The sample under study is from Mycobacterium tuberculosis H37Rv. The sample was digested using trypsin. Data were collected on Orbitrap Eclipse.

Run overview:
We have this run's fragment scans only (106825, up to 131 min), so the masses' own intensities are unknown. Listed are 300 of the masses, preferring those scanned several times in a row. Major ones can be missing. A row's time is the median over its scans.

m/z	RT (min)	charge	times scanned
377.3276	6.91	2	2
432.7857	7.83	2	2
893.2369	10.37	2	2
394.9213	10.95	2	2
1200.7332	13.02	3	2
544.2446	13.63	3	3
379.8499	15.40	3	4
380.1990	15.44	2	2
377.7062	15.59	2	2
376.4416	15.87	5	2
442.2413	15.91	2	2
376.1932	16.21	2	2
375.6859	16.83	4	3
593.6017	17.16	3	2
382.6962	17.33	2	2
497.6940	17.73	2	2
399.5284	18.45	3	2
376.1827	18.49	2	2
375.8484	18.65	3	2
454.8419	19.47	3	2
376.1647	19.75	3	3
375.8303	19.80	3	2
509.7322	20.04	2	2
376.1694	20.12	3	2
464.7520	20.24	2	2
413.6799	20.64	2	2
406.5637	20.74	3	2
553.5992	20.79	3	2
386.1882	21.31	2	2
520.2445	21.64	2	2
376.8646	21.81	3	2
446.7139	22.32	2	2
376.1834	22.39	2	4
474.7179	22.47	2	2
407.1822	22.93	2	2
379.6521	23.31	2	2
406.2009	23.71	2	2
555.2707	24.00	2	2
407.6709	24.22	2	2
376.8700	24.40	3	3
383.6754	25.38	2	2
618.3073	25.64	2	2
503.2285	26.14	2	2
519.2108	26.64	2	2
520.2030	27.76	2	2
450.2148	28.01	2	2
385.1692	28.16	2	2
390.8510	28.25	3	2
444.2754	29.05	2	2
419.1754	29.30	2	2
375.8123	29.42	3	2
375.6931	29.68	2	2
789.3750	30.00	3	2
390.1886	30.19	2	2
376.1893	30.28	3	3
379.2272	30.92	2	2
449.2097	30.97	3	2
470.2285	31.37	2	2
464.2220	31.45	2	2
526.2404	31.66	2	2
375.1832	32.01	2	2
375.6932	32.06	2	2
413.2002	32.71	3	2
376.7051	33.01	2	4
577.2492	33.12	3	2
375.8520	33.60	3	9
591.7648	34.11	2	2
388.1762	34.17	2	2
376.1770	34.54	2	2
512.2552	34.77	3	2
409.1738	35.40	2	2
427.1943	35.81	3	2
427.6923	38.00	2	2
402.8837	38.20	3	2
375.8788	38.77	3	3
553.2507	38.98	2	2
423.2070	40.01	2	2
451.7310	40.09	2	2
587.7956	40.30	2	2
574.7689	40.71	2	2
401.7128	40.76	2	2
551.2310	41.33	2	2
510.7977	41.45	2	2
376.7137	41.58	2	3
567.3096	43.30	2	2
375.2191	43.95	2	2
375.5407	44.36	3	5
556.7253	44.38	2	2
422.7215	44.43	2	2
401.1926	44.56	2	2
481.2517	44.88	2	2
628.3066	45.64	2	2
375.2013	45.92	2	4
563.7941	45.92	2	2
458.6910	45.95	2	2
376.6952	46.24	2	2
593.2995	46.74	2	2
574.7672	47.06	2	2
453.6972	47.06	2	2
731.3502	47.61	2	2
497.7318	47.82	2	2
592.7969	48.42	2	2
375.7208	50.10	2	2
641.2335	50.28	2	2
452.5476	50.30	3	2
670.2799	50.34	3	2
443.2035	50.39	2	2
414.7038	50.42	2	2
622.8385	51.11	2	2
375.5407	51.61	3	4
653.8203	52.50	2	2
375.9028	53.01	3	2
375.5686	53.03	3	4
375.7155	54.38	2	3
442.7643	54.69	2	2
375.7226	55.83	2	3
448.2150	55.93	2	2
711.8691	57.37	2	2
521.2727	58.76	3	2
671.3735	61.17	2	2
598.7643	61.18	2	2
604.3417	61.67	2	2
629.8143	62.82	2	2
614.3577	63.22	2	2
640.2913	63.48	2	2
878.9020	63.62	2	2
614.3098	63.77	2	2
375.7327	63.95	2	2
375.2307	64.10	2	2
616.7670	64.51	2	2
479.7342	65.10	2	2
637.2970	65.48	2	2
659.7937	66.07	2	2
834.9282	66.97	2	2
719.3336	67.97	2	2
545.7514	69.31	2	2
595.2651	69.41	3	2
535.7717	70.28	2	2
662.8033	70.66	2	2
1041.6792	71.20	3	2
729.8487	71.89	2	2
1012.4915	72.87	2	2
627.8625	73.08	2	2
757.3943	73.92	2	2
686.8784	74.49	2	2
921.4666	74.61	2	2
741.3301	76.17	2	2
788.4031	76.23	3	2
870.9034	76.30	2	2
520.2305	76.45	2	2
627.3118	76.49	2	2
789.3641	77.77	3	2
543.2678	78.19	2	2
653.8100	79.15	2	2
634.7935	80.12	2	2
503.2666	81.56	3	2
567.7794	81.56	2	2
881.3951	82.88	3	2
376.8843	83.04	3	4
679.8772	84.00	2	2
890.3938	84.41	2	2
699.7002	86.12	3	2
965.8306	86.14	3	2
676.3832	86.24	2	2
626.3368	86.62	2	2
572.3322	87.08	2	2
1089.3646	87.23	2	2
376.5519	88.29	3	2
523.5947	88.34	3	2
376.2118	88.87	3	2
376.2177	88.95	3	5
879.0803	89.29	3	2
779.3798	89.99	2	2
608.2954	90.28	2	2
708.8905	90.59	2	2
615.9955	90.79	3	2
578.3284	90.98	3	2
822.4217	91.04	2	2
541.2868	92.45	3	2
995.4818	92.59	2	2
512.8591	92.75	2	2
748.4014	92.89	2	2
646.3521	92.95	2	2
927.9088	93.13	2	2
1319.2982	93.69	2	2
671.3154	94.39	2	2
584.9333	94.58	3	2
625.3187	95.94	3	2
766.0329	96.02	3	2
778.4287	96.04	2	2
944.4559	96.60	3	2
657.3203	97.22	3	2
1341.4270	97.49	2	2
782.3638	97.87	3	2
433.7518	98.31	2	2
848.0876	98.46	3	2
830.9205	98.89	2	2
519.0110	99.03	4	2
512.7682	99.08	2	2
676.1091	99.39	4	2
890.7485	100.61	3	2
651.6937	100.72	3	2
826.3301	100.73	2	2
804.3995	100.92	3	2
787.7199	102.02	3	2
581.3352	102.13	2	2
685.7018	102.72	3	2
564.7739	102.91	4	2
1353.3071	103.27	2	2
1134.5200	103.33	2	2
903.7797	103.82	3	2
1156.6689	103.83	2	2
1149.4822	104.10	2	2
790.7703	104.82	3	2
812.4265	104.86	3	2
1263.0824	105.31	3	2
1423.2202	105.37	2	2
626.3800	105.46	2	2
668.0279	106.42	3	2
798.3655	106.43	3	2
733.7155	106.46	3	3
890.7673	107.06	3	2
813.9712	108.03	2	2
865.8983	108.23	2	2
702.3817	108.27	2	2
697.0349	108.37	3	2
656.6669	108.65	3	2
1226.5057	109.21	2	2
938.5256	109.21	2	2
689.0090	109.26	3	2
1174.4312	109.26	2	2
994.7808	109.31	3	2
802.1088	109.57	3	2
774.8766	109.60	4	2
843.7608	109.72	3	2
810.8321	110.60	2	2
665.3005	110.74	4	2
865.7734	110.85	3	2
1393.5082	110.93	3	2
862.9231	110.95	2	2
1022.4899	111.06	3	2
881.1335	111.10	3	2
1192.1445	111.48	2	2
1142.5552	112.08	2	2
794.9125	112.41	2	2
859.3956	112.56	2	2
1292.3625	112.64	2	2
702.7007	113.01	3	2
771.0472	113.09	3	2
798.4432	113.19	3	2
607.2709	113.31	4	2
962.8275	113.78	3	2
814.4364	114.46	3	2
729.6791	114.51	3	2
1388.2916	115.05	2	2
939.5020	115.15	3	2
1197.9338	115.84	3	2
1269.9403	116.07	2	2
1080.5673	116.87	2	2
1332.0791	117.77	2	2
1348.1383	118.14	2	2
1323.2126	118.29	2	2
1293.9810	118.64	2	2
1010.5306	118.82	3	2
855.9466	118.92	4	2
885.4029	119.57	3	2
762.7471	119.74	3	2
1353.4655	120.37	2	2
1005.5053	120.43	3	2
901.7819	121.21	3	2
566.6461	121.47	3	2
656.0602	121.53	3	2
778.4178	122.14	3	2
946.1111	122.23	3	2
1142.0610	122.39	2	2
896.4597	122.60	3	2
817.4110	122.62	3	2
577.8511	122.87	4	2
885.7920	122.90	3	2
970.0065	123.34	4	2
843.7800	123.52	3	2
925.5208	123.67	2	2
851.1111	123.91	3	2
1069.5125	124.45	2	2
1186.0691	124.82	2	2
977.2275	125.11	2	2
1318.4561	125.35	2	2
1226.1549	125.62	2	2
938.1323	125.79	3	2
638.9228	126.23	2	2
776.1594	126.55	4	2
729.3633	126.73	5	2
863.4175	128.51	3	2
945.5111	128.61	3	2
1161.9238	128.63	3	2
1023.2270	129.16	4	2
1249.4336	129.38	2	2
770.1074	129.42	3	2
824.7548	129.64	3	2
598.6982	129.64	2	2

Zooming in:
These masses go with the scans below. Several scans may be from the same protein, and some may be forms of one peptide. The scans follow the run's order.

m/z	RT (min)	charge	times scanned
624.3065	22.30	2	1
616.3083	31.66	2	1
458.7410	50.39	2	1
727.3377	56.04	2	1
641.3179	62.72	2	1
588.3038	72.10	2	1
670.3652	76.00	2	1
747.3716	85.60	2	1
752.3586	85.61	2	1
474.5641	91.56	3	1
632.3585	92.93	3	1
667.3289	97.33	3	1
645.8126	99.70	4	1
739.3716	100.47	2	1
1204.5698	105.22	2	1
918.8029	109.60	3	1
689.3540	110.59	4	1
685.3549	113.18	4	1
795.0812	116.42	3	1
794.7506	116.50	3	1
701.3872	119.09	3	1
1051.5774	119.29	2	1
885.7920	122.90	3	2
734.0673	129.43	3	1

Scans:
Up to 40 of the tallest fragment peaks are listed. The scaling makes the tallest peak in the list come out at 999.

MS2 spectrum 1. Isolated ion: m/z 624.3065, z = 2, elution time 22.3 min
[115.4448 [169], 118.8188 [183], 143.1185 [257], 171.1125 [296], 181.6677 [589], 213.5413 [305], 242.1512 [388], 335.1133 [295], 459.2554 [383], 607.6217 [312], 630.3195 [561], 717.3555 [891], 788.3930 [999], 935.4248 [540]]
Annotated peaks: {"459.26": "y5", "630.32": "y8 +GGG", "717.36": "y9 +S", "788.39": "y10 +A", "935.42": "y11 +M[Oxidation]", "171.11": "b2 +VA", "242.15": "b3 +A", "143.12": "a2"}
Best candidate: VAAAM[Oxidation]ASGGGPGTGK (prob. 99%)
From: Conserved protein (Rv2183c, O53517)

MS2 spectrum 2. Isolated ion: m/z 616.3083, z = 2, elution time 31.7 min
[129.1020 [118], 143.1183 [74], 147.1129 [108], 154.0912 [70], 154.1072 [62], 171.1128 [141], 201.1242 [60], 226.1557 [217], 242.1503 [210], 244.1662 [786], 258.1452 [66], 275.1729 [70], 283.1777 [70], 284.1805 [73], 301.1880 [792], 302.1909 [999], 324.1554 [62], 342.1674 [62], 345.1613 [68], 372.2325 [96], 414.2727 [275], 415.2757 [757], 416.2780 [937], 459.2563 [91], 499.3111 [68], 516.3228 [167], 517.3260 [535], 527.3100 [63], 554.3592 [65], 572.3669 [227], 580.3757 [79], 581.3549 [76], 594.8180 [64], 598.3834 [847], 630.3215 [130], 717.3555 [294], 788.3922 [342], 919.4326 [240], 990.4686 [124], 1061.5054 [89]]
Relative to scan 1, this peptide measures about 16.00 Da lighter. The peaks in common include that scan's b2, b3, y5, y8, y9 and y10. Shifted by that mass: scan 1's y11 to 919.43.
Annotated peaks: {"147.11": "y1 +K", "459.26": "y5", "630.32": "y8 +GGG", "717.36": "y9 +S", "788.39": "y10 +A", "919.43": "y11 +M", "990.47": "y12 +A", "1061.51": "y13 +A", "171.11": "b2 +VA", "242.15": "b3 +A", "129.10": "y1-H2O", "143.12": "a2"}
Best candidate: VAAAMASGGGPGTGK (prob. 99%)
From: Conserved protein (Rv2183c, O53517)

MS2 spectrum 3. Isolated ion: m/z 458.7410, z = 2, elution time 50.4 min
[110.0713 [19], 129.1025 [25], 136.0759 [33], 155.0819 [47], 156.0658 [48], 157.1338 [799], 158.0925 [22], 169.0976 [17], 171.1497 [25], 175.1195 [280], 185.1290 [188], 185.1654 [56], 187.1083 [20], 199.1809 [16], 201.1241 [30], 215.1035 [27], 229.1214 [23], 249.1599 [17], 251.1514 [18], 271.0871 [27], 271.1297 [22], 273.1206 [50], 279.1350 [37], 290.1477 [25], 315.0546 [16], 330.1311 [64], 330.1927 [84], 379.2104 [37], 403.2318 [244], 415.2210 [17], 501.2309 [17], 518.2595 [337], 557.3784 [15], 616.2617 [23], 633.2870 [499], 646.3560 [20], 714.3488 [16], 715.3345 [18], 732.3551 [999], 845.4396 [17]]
Annotated peaks: {"175.12": "y1 +R", "290.15": "y2 +D", "403.23": "y3 +I", "518.26": "y4 +D", "633.29": "y5 +D", "732.36": "y6 +V", "845.44": "y7 +I", "185.13": "b2 +AI", "158.09": "y1-NH3", "273.12": "y2-NH3", "501.23": "y4-NH3", "616.26": "y5-NH3", "714.35": "y6-H2O", "715.33": "y6-NH3", "157.13": "a2", "187.11": "int VD-CO", "201.12": "int DI-CO", "215.10": "int VD", "229.12": "int DI", "330.13": "int VDD"}
Best candidate: AIVDDIDR (prob. 99%)
From: Conserved protein (Rv2183c, O53517)

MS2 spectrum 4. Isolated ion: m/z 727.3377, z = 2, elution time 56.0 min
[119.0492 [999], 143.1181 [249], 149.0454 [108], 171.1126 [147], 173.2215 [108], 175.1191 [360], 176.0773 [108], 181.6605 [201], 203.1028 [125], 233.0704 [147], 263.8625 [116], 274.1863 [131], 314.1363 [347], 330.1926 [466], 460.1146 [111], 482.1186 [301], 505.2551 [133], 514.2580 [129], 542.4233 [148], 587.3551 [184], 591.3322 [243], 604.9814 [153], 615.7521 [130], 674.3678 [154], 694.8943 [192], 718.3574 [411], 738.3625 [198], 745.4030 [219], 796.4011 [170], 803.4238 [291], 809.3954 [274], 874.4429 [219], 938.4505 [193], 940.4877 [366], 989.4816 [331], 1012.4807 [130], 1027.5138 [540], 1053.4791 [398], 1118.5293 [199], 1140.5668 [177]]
Annotated peaks: {"175.12": "y1 +R", "274.19": "y2 +V", "591.33": "y5 +AM[Oxidation]V", "738.36": "y6 +M[Oxidation]", "809.40": "y7 +A", "938.45": "y8 +E", "1053.48": "y9 +D", "171.11": "b2 +GL", "674.37": "y6-CH4SO", "745.40": "y7-CH4SO", "874.44": "y8-CH4SO", "143.12": "a2"}
Best candidate: GLTEDEAM[Oxidation]AM[Oxidation]VVR (prob. 99%)
From: Iron-sulfur cluster assembly SufBD family protein Rv1461 (Rv1461, P9WFP7)
Apparently also in the isolation window: SPELSHTDGLIER (2+, m/z 727.37): b3 314.14, y5 587.36, y7 803.42, y8 940.49, y9 1027.51

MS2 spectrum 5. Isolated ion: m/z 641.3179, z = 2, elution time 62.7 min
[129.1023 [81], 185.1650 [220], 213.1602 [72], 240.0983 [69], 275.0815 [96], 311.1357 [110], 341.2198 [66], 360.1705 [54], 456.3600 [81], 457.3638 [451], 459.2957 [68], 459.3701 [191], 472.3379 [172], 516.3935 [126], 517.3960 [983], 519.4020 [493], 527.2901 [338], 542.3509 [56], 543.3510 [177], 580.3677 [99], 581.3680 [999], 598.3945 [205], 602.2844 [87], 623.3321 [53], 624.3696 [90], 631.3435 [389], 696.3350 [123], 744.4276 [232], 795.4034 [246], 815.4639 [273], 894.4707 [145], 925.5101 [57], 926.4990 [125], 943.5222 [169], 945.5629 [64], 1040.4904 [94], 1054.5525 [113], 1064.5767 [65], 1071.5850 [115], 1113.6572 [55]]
Annotated peaks: {"696.34": "y6", "795.40": "y7 +V", "894.47": "y8 +V", "1064.58": "y10 +GL", "275.08": "b3 +GC[Carbamidomethyl]G"}
Best candidate: GC[Carbamidomethyl]GLVVATYEGR (prob. 90%)
From: HTH-type transcriptional regulator CmtR (cmtR, P9WMI9)

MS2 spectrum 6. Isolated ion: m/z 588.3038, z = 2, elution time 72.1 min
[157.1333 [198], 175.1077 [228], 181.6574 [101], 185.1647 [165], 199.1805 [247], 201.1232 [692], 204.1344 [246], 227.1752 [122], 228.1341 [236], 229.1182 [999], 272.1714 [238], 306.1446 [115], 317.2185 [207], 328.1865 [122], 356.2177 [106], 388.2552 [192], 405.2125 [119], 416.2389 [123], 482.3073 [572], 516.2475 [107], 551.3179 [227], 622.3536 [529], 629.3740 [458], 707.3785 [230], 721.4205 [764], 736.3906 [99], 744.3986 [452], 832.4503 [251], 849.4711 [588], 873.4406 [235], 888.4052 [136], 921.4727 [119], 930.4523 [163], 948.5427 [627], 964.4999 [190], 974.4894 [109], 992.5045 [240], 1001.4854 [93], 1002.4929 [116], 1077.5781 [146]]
Annotated peaks: {"175.11": "y2 +VG", "227.18": "b2 +LI", "356.22": "b3 +E", "744.40": "b6 +LQM[Oxidation]", "873.44": "b7 +E", "930.45": "b8 +G", "1001.49": "b9 +A", "228.13": "y3-H2O", "199.18": "a2", "1002.49": "b9 M+1"}
Best candidate: LIELQM[Oxidation]EGAVG (prob. 99%)
From: Iron-sulfur cluster assembly SufBD family protein Rv1461 (Rv1461, P9WFP7)
Apparently also in the isolation window: VEVQVAYAIGK (2+, m/z 588.84): y2 204.13, b2 229.12, y3 317.22, b3 328.19, y4 388.26, y5 551.32, y6 622.35, y7 721.42

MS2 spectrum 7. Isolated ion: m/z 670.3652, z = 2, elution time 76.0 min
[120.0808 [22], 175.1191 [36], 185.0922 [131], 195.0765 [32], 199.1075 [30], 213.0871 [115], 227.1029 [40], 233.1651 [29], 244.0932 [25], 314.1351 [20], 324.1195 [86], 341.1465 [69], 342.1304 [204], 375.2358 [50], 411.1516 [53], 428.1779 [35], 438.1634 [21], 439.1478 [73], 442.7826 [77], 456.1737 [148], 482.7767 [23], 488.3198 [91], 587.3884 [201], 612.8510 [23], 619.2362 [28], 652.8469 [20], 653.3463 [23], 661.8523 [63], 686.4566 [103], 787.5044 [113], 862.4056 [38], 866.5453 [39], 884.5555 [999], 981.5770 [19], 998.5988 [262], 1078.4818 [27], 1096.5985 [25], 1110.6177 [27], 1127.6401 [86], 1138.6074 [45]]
Annotated peaks: {"175.12": "y1 +R", "375.24": "y3 +TV", "488.32": "y4 +L", "587.39": "y5 +V", "686.46": "y6 +V", "787.50": "y7 +T", "884.56": "y8 +P", "442.78": "y8 2+", "998.60": "y9 +N", "1127.64": "y10 +E", "612.85": "y11 2+ +P", "213.09": "b2 +DP", "342.13": "b3 +E", "456.17": "b4 +N", "866.55": "y8-H2O", "981.58": "y9-NH3", "1110.62": "y10-NH3", "195.08": "b2-H2O", "324.12": "b3-H2O", "438.16": "b4-H2O", "439.15": "b4-NH3", "185.09": "a2", "314.14": "a3", "428.18": "a4", "661.85": "precursor-NH3 2+", "199.11": "int PT", "227.10": "int PE", "244.09": "int EN", "341.15": "int PEN"}
Best candidate: DPENPTVVLTVR (prob. 99%)
From: DNA-binding response regulator MtrA (mtrA, P9WGM7)

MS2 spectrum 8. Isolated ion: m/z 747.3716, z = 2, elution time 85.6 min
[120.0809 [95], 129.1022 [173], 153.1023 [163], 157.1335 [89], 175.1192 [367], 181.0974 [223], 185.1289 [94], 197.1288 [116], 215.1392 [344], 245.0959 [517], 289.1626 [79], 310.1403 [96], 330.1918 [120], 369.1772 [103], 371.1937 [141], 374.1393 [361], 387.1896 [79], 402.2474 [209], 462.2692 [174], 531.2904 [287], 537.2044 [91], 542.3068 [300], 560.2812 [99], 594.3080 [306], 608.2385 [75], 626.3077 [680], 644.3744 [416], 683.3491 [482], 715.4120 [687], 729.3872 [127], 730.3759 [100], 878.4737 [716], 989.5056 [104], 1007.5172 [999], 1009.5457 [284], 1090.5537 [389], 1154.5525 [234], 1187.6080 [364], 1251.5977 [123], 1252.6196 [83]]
Annotated peaks: {"175.12": "y1 +R", "289.16": "y2 +N", "402.25": "y3 +L", "531.29": "y4 +E", "644.37": "y5 +L", "715.41": "y6 +A", "878.47": "y7 +Y", "1007.52": "y8 +E", "1154.55": "y9 +M[Oxidation]", "1251.60": "y10 +P", "626.31": "y10 2+", "989.51": "y8-H2O", "1090.55": "y9-CH4SO", "1187.61": "y10-CH4SO", "594.31": "y10-CH4SO 2+", "215.14": "a2", "157.13": "int AL-CO", "185.13": "int AL", "245.10": "int PM[Oxidation]", "374.14": "int PM[Oxidation]E", "537.20": "int PM[Oxidation]EY", "608.24": "int PM[Oxidation]EYA"}
Best candidate: ELPM[Oxidation]EYALELNR (prob. 99%)
From: Iron-sulfur cluster assembly SufBD family protein Rv1461 (Rv1461, P9WFP7)

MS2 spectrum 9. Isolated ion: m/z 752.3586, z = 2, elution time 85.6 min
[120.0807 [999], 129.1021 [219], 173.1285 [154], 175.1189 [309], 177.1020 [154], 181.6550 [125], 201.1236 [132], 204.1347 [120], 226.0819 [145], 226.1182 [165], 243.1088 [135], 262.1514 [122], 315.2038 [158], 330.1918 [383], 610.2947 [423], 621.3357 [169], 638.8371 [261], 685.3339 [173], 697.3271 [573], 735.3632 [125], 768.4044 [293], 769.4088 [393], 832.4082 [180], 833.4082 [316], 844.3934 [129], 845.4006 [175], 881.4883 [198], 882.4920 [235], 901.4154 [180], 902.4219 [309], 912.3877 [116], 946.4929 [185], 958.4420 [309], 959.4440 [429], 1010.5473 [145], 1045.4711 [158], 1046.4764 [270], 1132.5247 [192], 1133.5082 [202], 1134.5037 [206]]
Annotated peaks: none
Best candidate: unassigned

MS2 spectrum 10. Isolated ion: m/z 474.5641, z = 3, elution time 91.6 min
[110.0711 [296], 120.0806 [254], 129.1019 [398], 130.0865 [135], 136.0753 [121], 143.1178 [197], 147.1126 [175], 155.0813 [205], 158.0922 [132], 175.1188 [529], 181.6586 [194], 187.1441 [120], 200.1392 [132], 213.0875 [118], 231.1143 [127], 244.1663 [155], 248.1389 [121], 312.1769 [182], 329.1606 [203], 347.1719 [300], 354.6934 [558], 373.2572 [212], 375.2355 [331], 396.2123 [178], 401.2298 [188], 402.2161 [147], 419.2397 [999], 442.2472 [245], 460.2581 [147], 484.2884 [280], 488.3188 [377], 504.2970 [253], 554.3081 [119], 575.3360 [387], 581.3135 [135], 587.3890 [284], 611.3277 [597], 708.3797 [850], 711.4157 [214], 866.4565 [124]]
Annotated peaks: {"175.12": "y1 +R", "373.26": "y3 +VV", "504.30": "y4 +M", "575.34": "y5 +A", "158.09": "y1-NH3", "143.12": "a2", "244.17": "a3"}
Best candidate: GLTEDEAMAMVVR (prob. 90%)
From: Iron-sulfur cluster assembly SufBD family protein Rv1461 (Rv1461, P9WFP7)
Apparently also in the isolation window: QFAIPGTPGLEHR (3+, m/z 474.92): y2 312.18, b3 347.17, b4 460.26, y4 554.31, y5 611.33, y6 708.38

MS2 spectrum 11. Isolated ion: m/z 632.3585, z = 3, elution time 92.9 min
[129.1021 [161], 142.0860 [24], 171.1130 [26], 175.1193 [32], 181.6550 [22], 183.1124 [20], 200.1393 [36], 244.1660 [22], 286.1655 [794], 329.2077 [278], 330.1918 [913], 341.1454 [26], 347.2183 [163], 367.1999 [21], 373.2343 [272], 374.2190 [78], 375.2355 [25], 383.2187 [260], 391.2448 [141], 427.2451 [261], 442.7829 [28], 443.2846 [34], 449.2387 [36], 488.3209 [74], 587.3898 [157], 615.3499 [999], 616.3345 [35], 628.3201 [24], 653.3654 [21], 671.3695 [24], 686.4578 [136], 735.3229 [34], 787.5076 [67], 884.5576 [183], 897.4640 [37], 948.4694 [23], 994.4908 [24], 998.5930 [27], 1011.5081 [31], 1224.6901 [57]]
Against scan 7, the neutral mass is about 555.34 Da heavier. Recurring here: scan 7's y3, y4, y5, y6, y7, y8, y8 2+ and y9. Shifted by that mass: scan 7's b3 to 897.46 (b8 here), b4 to 1011.51 (b9 here).
Annotated peaks: {"175.12": "y1 +R", "375.24": "y3 +TV", "488.32": "y4 +L", "587.39": "y5 +V", "686.46": "y6 +V", "787.51": "y7 +T", "884.56": "y8 +P", "442.78": "y8 2+", "998.59": "y9 +N", "1224.69": "y11 +PE", "200.14": "b2 +AK", "671.37": "b6", "897.46": "b8 +PE", "449.24": "b8 2+", "1011.51": "b9 +N", "183.11": "b2-NH3", "653.37": "b6-H2O", "994.49": "b9-NH3"}
Best candidate: AKVEKDPENPTVVLTVR (prob. 99%)
From: DNA-binding response regulator MtrA (mtrA, P9WGM7)

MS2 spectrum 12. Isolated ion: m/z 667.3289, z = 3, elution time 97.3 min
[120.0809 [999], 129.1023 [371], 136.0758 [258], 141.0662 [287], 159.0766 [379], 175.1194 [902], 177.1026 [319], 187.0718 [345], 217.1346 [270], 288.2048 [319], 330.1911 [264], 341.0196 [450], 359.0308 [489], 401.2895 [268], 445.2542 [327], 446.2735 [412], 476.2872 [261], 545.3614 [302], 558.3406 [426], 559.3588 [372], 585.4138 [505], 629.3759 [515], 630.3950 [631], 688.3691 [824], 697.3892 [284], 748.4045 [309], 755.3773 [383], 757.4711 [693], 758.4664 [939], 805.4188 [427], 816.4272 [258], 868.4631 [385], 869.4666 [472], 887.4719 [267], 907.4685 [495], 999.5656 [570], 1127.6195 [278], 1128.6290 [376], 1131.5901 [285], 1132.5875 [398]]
Annotated peaks: {"175.12": "y1 +R", "446.27": "y4 +TAV", "559.36": "y5 +L", "630.40": "y6 +A", "805.42": "y16 2+", "907.47": "y18 2+ +GF", "187.07": "b2 +GE", "688.37": "y14-H2O 2+", "159.08": "a2", "120.08": "imm(F)"}
Best candidate: GEGFDTAVIGDGTQALTAVR with a sodium ion in place of a proton (+21.982 Da) (unlocalised) (prob. 40%)
From: DNA-binding response regulator MtrA (mtrA, P9WGM7), if the peptide is right

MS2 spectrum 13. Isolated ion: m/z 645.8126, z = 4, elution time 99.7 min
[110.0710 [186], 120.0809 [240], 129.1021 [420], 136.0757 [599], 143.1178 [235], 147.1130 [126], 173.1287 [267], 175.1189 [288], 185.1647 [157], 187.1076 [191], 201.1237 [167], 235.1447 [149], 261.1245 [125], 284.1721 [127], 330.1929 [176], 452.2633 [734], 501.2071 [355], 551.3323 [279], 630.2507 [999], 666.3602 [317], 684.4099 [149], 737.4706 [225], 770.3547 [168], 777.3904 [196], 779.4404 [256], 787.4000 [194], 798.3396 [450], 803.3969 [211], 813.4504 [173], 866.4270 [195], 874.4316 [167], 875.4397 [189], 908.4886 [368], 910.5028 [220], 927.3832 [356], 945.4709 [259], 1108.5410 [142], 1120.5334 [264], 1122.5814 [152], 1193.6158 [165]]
Annotated peaks: {"147.11": "y1 +K", "284.17": "y2 +H", "452.26": "y4 +PA", "551.33": "y5 +V", "666.36": "y6 +D", "779.44": "y7 +I", "908.49": "y8 +E", "1122.58": "y10 +DV", "1193.62": "y11 +A", "501.21": "b4", "630.25": "b5 +E", "798.34": "b7 +PA", "927.38": "b8 +E", "129.10": "y1-H2O", "173.13": "int LS-CO", "201.12": "int LS", "110.07": "imm(H)"}
Best candidate: RNDDEPAEM[Oxidation]LSIADVEIDVPAHK (prob. 99%)
From: DNA-binding response regulator MtrA (mtrA, P9WGM7)

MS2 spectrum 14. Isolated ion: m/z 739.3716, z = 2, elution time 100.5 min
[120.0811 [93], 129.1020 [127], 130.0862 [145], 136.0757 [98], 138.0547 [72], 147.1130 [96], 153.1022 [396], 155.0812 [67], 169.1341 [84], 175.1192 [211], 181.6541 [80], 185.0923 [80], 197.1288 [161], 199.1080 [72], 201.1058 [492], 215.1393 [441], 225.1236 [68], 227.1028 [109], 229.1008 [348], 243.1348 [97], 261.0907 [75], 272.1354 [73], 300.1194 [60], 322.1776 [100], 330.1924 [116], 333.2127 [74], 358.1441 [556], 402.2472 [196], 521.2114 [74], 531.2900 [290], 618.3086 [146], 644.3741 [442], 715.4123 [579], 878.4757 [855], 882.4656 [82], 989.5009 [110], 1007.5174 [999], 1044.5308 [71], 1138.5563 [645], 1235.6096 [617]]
Against scan 8, this peptide measures about 16.00 Da lighter. The peaks in common include scan 8's y1, y3, y4, y5, y6, y7 and y8. Moved by the same mass, divided by the ion's charge: that scan's y9 to 1138.56, y10 to 1235.61, y10 2+ to 618.31.
Annotated peaks: {"175.12": "y1 +R", "402.25": "y3 +LN", "531.29": "y4 +E", "644.37": "y5 +L", "715.41": "y6 +A", "878.48": "y7 +Y", "1007.52": "y8 +E", "1138.56": "y9 +M", "1235.61": "y10 +P", "618.31": "y10 2+", "243.13": "b2 +EL", "272.14": "y2-NH3", "989.50": "y8-H2O", "225.12": "b2-H2O", "322.18": "b3-H2O", "215.14": "a2", "201.11": "int PM-CO", "229.10": "int PM", "261.09": "int ME", "358.14": "int PME", "521.21": "int PMEY", "136.08": "imm(Y)"}
Best candidate: ELPMEYALELNR (prob. 99%)
From: Iron-sulfur cluster assembly SufBD family protein Rv1461 (Rv1461, P9WFP7)

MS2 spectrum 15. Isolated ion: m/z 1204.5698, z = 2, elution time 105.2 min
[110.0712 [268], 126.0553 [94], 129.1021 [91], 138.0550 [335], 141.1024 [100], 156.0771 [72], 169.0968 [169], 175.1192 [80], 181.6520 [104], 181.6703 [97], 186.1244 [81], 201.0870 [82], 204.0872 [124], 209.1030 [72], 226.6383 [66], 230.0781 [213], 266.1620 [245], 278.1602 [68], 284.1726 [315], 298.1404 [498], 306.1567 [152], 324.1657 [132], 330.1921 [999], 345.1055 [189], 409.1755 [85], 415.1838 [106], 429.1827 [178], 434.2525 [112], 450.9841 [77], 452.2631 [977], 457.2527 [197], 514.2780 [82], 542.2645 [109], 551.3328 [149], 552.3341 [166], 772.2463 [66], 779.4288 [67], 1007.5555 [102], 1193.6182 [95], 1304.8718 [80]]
Against scan 13, the neutral mass is about 172.10 Da lighter. Shared peaks include scan 13's y2, y4, y5 and y11.
Annotated peaks: {"284.17": "y2 +HK", "452.26": "y4 +PA", "551.33": "y5 +V", "1007.56": "y9", "1193.62": "y11 +AD", "230.08": "b2 +ND", "345.11": "b3 +D", "129.10": "y1-H2O", "266.16": "y2-H2O", "434.25": "y4-H2O", "298.14": "int EPA", "306.16": "int PAH", "415.18": "int ADVE", "429.18": "int PAEM", "542.26": "int PAEML", "110.07": "imm(H)"}
Best candidate: NDDEPAEMLSIADVEIDVPAHK (prob. 90%)
From: DNA-binding response regulator MtrA (mtrA, P9WGM7)

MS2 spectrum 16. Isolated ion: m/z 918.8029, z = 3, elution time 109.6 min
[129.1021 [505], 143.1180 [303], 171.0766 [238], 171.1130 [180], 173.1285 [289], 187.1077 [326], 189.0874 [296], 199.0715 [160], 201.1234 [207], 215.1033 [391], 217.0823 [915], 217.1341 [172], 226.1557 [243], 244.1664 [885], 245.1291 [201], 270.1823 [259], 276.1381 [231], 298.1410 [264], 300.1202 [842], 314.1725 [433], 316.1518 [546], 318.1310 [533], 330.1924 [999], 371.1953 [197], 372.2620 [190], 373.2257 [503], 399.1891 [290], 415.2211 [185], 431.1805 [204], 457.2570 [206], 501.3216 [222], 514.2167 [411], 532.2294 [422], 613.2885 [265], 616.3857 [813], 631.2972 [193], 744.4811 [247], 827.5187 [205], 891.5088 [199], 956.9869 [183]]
Annotated peaks: {"244.17": "y2 +PK", "372.26": "y3 +K", "616.39": "y5 +PF", "744.48": "y6 +K", "891.51": "y7 +M[Oxidation]", "217.08": "b2 +TD", "318.13": "b3 +T", "532.23": "b5 +VD", "631.30": "b6 +V", "129.10": "y1-H2O", "226.16": "y2-H2O", "501.32": "y4-H2O", "827.52": "y7-CH4SO", "199.07": "b2-H2O", "300.12": "b3-H2O", "399.19": "b4-H2O", "514.22": "b5-H2O", "613.29": "b6-H2O", "189.09": "a2", "143.12": "int LG-CO", "171.11": "int LG", "173.13": "int TV-CO", "187.11": "int VD-CO", "201.12": "int TV", "215.10": "int VD", "217.13": "int PF-CO", "245.13": "int PF", "270.18": "int VLG", "276.14": "int M[Oxidation]K", "298.14": "int DTV-H2O", "314.17": "int VDV", "316.15": "int DTV", "373.23": "int KPF", "415.22": "int TVDV", "431.18": "int DTVD"}
Best candidate: TDTVDVVLGLESGADDYIM[Oxidation]KPFKPK (prob. 90%)
From: DNA-binding response regulator MtrA (mtrA, P9WGM7)

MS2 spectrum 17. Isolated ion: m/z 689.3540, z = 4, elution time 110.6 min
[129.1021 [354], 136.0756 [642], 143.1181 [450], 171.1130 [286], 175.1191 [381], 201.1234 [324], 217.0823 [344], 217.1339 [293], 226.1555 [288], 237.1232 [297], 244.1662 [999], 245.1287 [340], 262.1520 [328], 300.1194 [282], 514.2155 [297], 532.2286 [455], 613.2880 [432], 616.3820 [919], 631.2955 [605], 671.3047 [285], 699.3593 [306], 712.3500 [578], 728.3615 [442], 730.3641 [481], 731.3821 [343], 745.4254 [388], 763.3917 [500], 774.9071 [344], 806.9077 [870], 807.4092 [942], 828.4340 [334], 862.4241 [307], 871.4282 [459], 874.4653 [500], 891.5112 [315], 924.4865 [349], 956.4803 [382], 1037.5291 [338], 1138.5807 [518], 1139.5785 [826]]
Same neutral mass as scan 16, at another charge. Recurring here: scan 16's b2, b5, b6, y2, y5 and y7.
Annotated peaks: {"244.17": "y2 +PK", "616.38": "y5 +PFK", "891.51": "y7 +M[Oxidation]K", "699.36": "y11 2+", "763.39": "y13 2+ +GA", "806.91": "y14 2+ +S", "871.43": "y15 2+ +E", "956.48": "y17 2+ +GL", "217.08": "b2 +TD", "532.23": "b5 +TVD", "631.30": "b6 +V", "730.36": "b7 +V", "129.10": "y1-H2O", "226.16": "y2-H2O", "774.91": "y14-CH4SO 2+", "862.42": "y15-H2O 2+", "924.49": "y17-CH4SO 2+", "300.12": "b3-H2O", "514.22": "b5-H2O", "613.29": "b6-H2O", "712.35": "b7-H2O", "143.12": "int LG-CO", "171.11": "int LG", "201.12": "int TV", "217.13": "int PF-CO", "245.13": "int PF", "136.08": "imm(Y)", "807.41": "y14 2+ M+1"}
Best candidate: TDTVDVVLGLESGADDYIM[Oxidation]KPFKPK (prob. 99%)
From: DNA-binding response regulator MtrA (mtrA, P9WGM7)

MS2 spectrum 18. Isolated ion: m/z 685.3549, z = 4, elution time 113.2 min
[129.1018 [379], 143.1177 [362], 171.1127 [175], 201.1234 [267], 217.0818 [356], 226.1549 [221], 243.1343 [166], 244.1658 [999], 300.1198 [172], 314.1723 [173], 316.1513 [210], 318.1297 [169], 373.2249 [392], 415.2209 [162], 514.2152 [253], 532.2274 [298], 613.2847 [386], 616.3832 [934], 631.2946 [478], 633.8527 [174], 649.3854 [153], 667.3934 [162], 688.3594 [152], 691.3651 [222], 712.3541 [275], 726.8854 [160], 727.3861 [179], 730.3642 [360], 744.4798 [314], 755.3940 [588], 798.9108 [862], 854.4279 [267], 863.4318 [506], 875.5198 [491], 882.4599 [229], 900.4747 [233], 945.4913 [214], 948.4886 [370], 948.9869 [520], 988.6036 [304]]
Compared with scan 16, this peptide measures about 16.00 Da lighter. The peaks in common include that scan's b2, b3, b5, b6, y2, y5 and y6. Moved by the same mass: scan 16's y7 to 875.52.
Annotated peaks: {"244.17": "y2 +PK", "616.38": "y5 +PFK", "744.48": "y6 +K", "875.52": "y7 +M", "988.60": "y8 +I", "633.85": "y10 2+ +DY", "691.37": "y11 2+ +D", "726.89": "y12 2+ +A", "755.39": "y13 2+ +G", "798.91": "y14 2+ +S", "863.43": "y15 2+ +E", "948.49": "y17 2+ +GL", "217.08": "b2 +TD", "318.13": "b3 +T", "532.23": "b5 +VD", "631.29": "b6 +V", "730.36": "b7 +V", "900.47": "b9 +LG", "129.10": "y1-H2O", "226.15": "y2-H2O", "854.43": "y15-H2O 2+", "300.12": "b3-H2O", "514.22": "b5-H2O", "613.28": "b6-H2O", "712.35": "b7-H2O", "882.46": "b9-H2O", "143.12": "int LG-CO", "171.11": "int LG", "201.12": "int TV", "243.13": "int LE", "314.17": "int VDV", "316.15": "int DTV", "373.22": "int IMK", "415.22": "int TVDV", "727.39": "y12 2+ M+1", "948.99": "y17 2+ M+1"}
Best candidate: TDTVDVVLGLESGADDYIMKPFKPK (prob. 99%)
From: DNA-binding response regulator MtrA (mtrA, P9WGM7)

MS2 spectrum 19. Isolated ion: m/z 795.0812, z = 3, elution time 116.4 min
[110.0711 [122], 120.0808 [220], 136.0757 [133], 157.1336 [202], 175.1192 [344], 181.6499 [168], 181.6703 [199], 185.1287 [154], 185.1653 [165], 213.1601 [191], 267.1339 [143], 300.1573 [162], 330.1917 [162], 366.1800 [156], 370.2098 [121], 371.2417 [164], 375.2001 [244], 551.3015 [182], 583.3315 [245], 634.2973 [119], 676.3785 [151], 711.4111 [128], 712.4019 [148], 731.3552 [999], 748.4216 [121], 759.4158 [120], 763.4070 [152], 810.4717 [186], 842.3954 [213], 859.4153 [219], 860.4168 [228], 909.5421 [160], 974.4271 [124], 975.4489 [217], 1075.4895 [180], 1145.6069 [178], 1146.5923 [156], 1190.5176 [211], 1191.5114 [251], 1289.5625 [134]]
Annotated peaks: {"175.12": "y1 +R", "375.20": "y3 +AE", "634.30": "y5 +C[Carbamidomethyl]V", "731.36": "y6 +P", "366.18": "y6 2+", "859.42": "y7 +Q", "974.43": "y8 +D", "1075.49": "y9 +T", "1190.52": "y10 +D", "1289.56": "y11 +V", "185.13": "b2 +AL", "711.41": "b7", "810.47": "b8 +V", "909.54": "b9 +V", "842.40": "y7-NH3", "157.13": "a2", "185.17": "int LV-CO", "213.16": "int LV", "300.16": "int LGE", "860.42": "y7 M+1", "1191.51": "y10 M+1"}
Best candidate: ALGELVQVVLAVDTDQPC[Carbamidomethyl]VAER picked at isotope +1 (prob. 99%)
From: HTH-type transcriptional regulator CmtR (cmtR, P9WMI9)

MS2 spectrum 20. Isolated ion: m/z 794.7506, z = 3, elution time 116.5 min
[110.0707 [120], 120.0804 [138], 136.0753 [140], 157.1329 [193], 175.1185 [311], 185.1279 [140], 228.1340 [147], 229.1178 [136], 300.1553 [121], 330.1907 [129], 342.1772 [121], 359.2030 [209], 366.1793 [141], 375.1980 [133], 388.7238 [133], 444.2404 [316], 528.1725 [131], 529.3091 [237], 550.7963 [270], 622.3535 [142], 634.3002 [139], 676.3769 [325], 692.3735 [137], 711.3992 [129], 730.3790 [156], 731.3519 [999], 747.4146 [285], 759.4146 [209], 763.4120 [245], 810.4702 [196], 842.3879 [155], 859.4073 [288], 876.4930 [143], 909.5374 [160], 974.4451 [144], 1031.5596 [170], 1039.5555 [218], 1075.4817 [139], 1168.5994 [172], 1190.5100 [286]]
Annotated peaks: {"175.12": "y1 +R", "375.20": "y3 +AE", "634.30": "y5 +C[Carbamidomethyl]V", "731.35": "y6 +P", "366.18": "y6 2+", "859.41": "y7 +Q", "1075.48": "y9 +TD", "1190.51": "y10 +D", "185.13": "b2 +AL", "711.40": "b7", "810.47": "b8 +V", "909.54": "b9 +V", "842.39": "y7-NH3", "157.13": "a2", "228.13": "int VQ"}
Best candidate: ALGELVQVVLAVDTDQPC[Carbamidomethyl]VAER (prob. 99%)
From: HTH-type transcriptional regulator CmtR (cmtR, P9WMI9)
Apparently also in the isolation window: IDANYEPWTM[Oxidation]LGNLAFGLPSR (3+, m/z 794.39): b2 229.12, b3 300.16, y3 359.20, y5 529.31, y6 676.38, y7 747.41, y10 1031.56

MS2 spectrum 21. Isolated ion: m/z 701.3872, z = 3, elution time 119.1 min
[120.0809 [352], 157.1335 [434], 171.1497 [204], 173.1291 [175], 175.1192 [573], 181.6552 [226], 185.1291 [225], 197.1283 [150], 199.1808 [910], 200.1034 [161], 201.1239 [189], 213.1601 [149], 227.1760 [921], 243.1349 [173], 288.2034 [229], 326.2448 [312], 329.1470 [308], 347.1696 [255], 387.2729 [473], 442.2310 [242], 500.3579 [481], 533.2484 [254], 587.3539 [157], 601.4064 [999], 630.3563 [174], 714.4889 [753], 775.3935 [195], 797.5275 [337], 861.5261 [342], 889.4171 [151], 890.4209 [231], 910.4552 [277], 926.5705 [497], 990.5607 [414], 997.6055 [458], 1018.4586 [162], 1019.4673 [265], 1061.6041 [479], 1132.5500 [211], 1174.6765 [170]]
Annotated peaks: {"175.12": "y1 +R", "288.20": "y2 +L", "387.27": "y3 +V", "500.36": "y4 +I", "601.41": "y5 +T", "714.49": "y6 +L", "861.53": "y7 +M[Oxidation]", "990.56": "y8 +E", "1061.60": "y9 +A", "227.18": "b2 +IL", "326.24": "b3 +V", "797.53": "y7-CH4SO", "926.57": "y8-CH4SO", "997.61": "y9-CH4SO", "910.46": "b9-H2O", "199.18": "a2", "173.13": "int SL-CO", "201.12": "int SL", "213.16": "int LV"}
Best candidate: ILVVDDDASLAEM[Oxidation]LTIVLR (prob. 99%)
From: DNA-binding response regulator MtrA (mtrA, P9WGM7)
Apparently also in the isolation window: ALNAGATVVTALEDQLWGDR (3+, m/z 700.70): b2 185.13, y3 347.17, y4 533.25, y7 889.42, y8 1018.46

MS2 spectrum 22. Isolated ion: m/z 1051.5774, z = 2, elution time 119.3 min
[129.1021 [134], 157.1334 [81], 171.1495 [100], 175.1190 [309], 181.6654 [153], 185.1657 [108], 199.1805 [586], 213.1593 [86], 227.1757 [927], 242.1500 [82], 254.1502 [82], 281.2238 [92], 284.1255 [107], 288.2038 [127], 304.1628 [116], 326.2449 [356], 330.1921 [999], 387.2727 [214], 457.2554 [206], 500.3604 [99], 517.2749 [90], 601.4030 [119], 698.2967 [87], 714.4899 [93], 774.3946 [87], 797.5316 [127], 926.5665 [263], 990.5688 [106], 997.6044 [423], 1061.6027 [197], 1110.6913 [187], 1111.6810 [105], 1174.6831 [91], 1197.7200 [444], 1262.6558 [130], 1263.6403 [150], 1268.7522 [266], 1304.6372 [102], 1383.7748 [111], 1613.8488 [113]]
The same neutral mass as scan 21, at another charge and at about the same time. Shared peaks include scan 21's y1, y2, y3, y4, y5, y6, y8 and y9.
Annotated peaks: {"175.12": "y1 +R", "288.20": "y2 +L", "387.27": "y3 +V", "500.36": "y4 +I", "601.40": "y5 +T", "714.49": "y6 +L", "990.57": "y8 +EM[Oxidation]", "1061.60": "y9 +A", "1174.68": "y10 +L", "227.18": "b2 +IL", "326.24": "b3 +V", "797.53": "y7-CH4SO", "926.57": "y8-CH4SO", "997.60": "y9-CH4SO", "1110.69": "y10-CH4SO", "1197.72": "y11-CH4SO", "1268.75": "y12-CH4SO", "1613.85": "y15-CH4SO", "199.18": "a2"}
Best candidate: ILVVDDDASLAEM[Oxidation]LTIVLR (prob. 99%)
From: DNA-binding response regulator MtrA (mtrA, P9WGM7)

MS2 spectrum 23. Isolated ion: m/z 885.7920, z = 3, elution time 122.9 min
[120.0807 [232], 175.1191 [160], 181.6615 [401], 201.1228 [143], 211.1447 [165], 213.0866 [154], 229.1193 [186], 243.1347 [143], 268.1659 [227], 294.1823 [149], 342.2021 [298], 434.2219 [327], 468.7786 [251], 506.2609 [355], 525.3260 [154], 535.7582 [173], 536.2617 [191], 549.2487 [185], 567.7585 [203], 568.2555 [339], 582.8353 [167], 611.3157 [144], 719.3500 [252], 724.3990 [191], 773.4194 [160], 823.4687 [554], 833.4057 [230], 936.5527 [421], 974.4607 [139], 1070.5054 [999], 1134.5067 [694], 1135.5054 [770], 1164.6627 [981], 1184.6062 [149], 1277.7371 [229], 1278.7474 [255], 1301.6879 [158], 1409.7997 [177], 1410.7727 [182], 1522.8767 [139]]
Annotated peaks: {"175.12": "y1 +R", "434.22": "y3 +VC[Carbamidomethyl]", "549.25": "y4 +D", "719.35": "y6 +GI", "1134.51": "y10", "567.76": "y10 2+", "243.13": "b2 +EL", "611.32": "b5 +RPD", "724.40": "b6 +L", "823.47": "b7 +V", "936.55": "b8 +L", "468.78": "b8 2+", "525.33": "b9 2+ +L", "1164.66": "b10 +D", "582.84": "b10 2+", "1277.74": "b11 +L", "1070.51": "y10-CH4SO", "535.76": "y10-CH4SO 2+", "201.12": "int DL-CO", "211.14": "int LP", "213.09": "int PD", "229.12": "int DL", "268.17": "int LPG", "342.20": "int LLD", "536.26": "y10-CH4SO 2+ M+1", "1135.51": "y10 M+1", "1278.75": "b11 M+1"}
Best candidate: ELRPDLVLLDLMLPGM[Oxidation]NGIDVC[Carbamidomethyl]R (prob. 99%)
From: DNA-binding response regulator MtrA (mtrA, P9WGM7)

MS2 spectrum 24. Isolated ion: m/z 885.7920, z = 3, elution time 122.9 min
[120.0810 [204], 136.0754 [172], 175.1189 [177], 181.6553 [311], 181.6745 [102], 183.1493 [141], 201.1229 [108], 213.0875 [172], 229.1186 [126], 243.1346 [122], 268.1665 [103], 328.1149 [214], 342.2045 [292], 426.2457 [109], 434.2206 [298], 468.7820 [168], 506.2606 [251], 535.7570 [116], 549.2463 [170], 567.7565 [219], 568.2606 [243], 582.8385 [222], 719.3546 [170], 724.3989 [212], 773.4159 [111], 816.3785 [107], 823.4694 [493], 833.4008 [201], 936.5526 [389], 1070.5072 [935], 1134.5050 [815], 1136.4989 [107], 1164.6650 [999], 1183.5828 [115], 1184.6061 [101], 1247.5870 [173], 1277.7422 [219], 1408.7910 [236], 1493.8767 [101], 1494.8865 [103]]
The same precursor as scan 23 and at about the same time. Recurring here: that scan's b10 2+, b11, y1, y3, y4, y6, y10 and y10 2+.
Annotated peaks: {"175.12": "y1 +R", "434.22": "y3 +VC[Carbamidomethyl]", "549.25": "y4 +D", "719.35": "y6 +GI", "833.40": "y7 +N", "1134.51": "y10 +PGM[Oxidation]", "567.76": "y10 2+", "1247.59": "y11 +L", "243.13": "b2 +EL", "724.40": "b6", "823.47": "b7 +V", "936.55": "b8 +L", "468.78": "b8 2+", "1164.67": "b10 +LD", "582.84": "b10 2+", "1277.74": "b11 +L", "1408.79": "b12 +M", "816.38": "y7-NH3", "1070.51": "y10-CH4SO", "535.76": "y10-CH4SO 2+", "201.12": "int DL-CO", "213.09": "int PD", "229.12": "int DL", "268.17": "int LPG", "342.20": "int LLD", "568.26": "y10 2+ M+1"}
Best candidate: ELRPDLVLLDLMLPGM[Oxidation]NGIDVC[Carbamidomethyl]R (prob. 98%)
From: DNA-binding response regulator MtrA (mtrA, P9WGM7)

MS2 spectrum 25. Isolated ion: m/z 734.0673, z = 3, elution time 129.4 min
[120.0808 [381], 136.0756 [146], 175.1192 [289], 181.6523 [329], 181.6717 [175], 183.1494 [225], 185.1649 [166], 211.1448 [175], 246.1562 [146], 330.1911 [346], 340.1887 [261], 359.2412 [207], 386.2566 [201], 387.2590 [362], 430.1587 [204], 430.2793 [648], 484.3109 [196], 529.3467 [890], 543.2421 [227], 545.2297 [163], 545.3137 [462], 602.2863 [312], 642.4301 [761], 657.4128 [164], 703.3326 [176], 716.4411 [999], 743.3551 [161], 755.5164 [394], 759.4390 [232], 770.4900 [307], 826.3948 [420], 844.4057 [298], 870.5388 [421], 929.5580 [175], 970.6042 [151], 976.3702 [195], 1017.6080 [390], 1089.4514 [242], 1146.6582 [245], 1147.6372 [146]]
Annotated peaks: {"175.12": "y1 +R", "246.16": "y2 +A", "359.24": "y3 +L", "430.28": "y4 +A", "529.35": "y5 +V", "642.43": "y6 +L", "755.52": "y7 +L", "870.54": "y8 +D", "1017.61": "y9 +F", "1146.66": "y10 +E", "430.16": "b4", "543.24": "b5 +I", "743.36": "b7 +SL", "844.41": "b8 +T", "826.39": "b8-H2O", "183.15": "int PL-CO", "211.14": "int PL", "340.19": "int PLE", "602.29": "int PLEFD", "120.08": "imm(F)"}
Best candidate: N[Deamidated]GEQISLTPLEFDLLVALAR (prob. 95%)
From: DNA-binding response regulator MtrA (mtrA, P9WGM7)

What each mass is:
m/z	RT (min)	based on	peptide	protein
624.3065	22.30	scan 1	VAAAM[Oxidation]ASGGGPGTGK	Conserved protein (O53517)
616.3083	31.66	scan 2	VAAAMASGGGPGTGK	Conserved protein (O53517)
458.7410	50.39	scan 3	AIVDDIDR	Conserved protein (O53517)
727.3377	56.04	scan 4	GLTEDEAM[Oxidation]AM[Oxidation]VVR	Rv1461
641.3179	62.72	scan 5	GC[Carbamidomethyl]GLVVATYEGR	cmtR
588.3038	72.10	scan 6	LIELQM[Oxidation]EGAVG	Rv1461
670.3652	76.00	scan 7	DPENPTVVLTVR	mtrA
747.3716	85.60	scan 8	ELPM[Oxidation]EYALELNR	Rv1461
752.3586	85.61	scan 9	unknown	-
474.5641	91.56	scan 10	GLTEDEAMAMVVR	Rv1461
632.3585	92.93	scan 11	AKVEKDPENPTVVLTVR	mtrA
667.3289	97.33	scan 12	GEGFDTAVIGDGTQALTAVR + a sodium ion in place of a proton (+21.982 Da) (site open) (only a guess)	mtrA, if the peptide is right
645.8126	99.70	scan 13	RNDDEPAEM[Oxidation]LSIADVEIDVPAHK	mtrA
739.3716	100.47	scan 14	ELPMEYALELNR	Rv1461
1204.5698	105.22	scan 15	NDDEPAEMLSIADVEIDVPAHK	mtrA
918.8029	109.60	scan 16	TDTVDVVLGLESGADDYIM[Oxidation]KPFKPK	mtrA
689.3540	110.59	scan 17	TDTVDVVLGLESGADDYIM[Oxidation]KPFKPK	mtrA
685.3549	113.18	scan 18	TDTVDVVLGLESGADDYIMKPFKPK	mtrA
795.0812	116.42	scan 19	ALGELVQVVLAVDTDQPC[Carbamidomethyl]VAER picked at isotope +1	cmtR
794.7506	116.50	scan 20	ALGELVQVVLAVDTDQPC[Carbamidomethyl]VAER	cmtR
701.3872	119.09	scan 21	ILVVDDDASLAEM[Oxidation]LTIVLR	mtrA
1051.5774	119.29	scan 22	ILVVDDDASLAEM[Oxidation]LTIVLR	mtrA
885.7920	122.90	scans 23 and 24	ELRPDLVLLDLMLPGM[Oxidation]NGIDVC[Carbamidomethyl]R	mtrA
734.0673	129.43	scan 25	N[Deamidated]GEQISLTPLEFDLLVALAR	mtrA

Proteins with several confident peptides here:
- Scans 1, 2 and 3: 2 peptides of Conserved protein (Rv2183c, O53517). These scans cover residues 29-43 and 82-89 of its 131 residues.
- Scans 4, 6, 8, 10 and 14: 3 peptides of Iron-sulfur cluster assembly SufBD family protein Rv1461 (Rv1461, P9WFP7). These scans cover residues 803-815 and 824-846 of its 846 residues.
- Scans 5, 19 and 20: 2 peptides of HTH-type transcriptional regulator CmtR (cmtR, P9WMI9). These scans cover residues 60-71 and 85-106 of its 118 residues.
- Scans 7, 11, 13, 15, 16, 17, 18, 21, 22, 23, 24 and 25: 8 peptides of DNA-binding response regulator MtrA (mtrA, P9WGM7). These scans cover residues 8-26, 47-69, 86-110, 122-144, 148-167 and 203-219 of its 228 residues. Scan 12 may belong here too.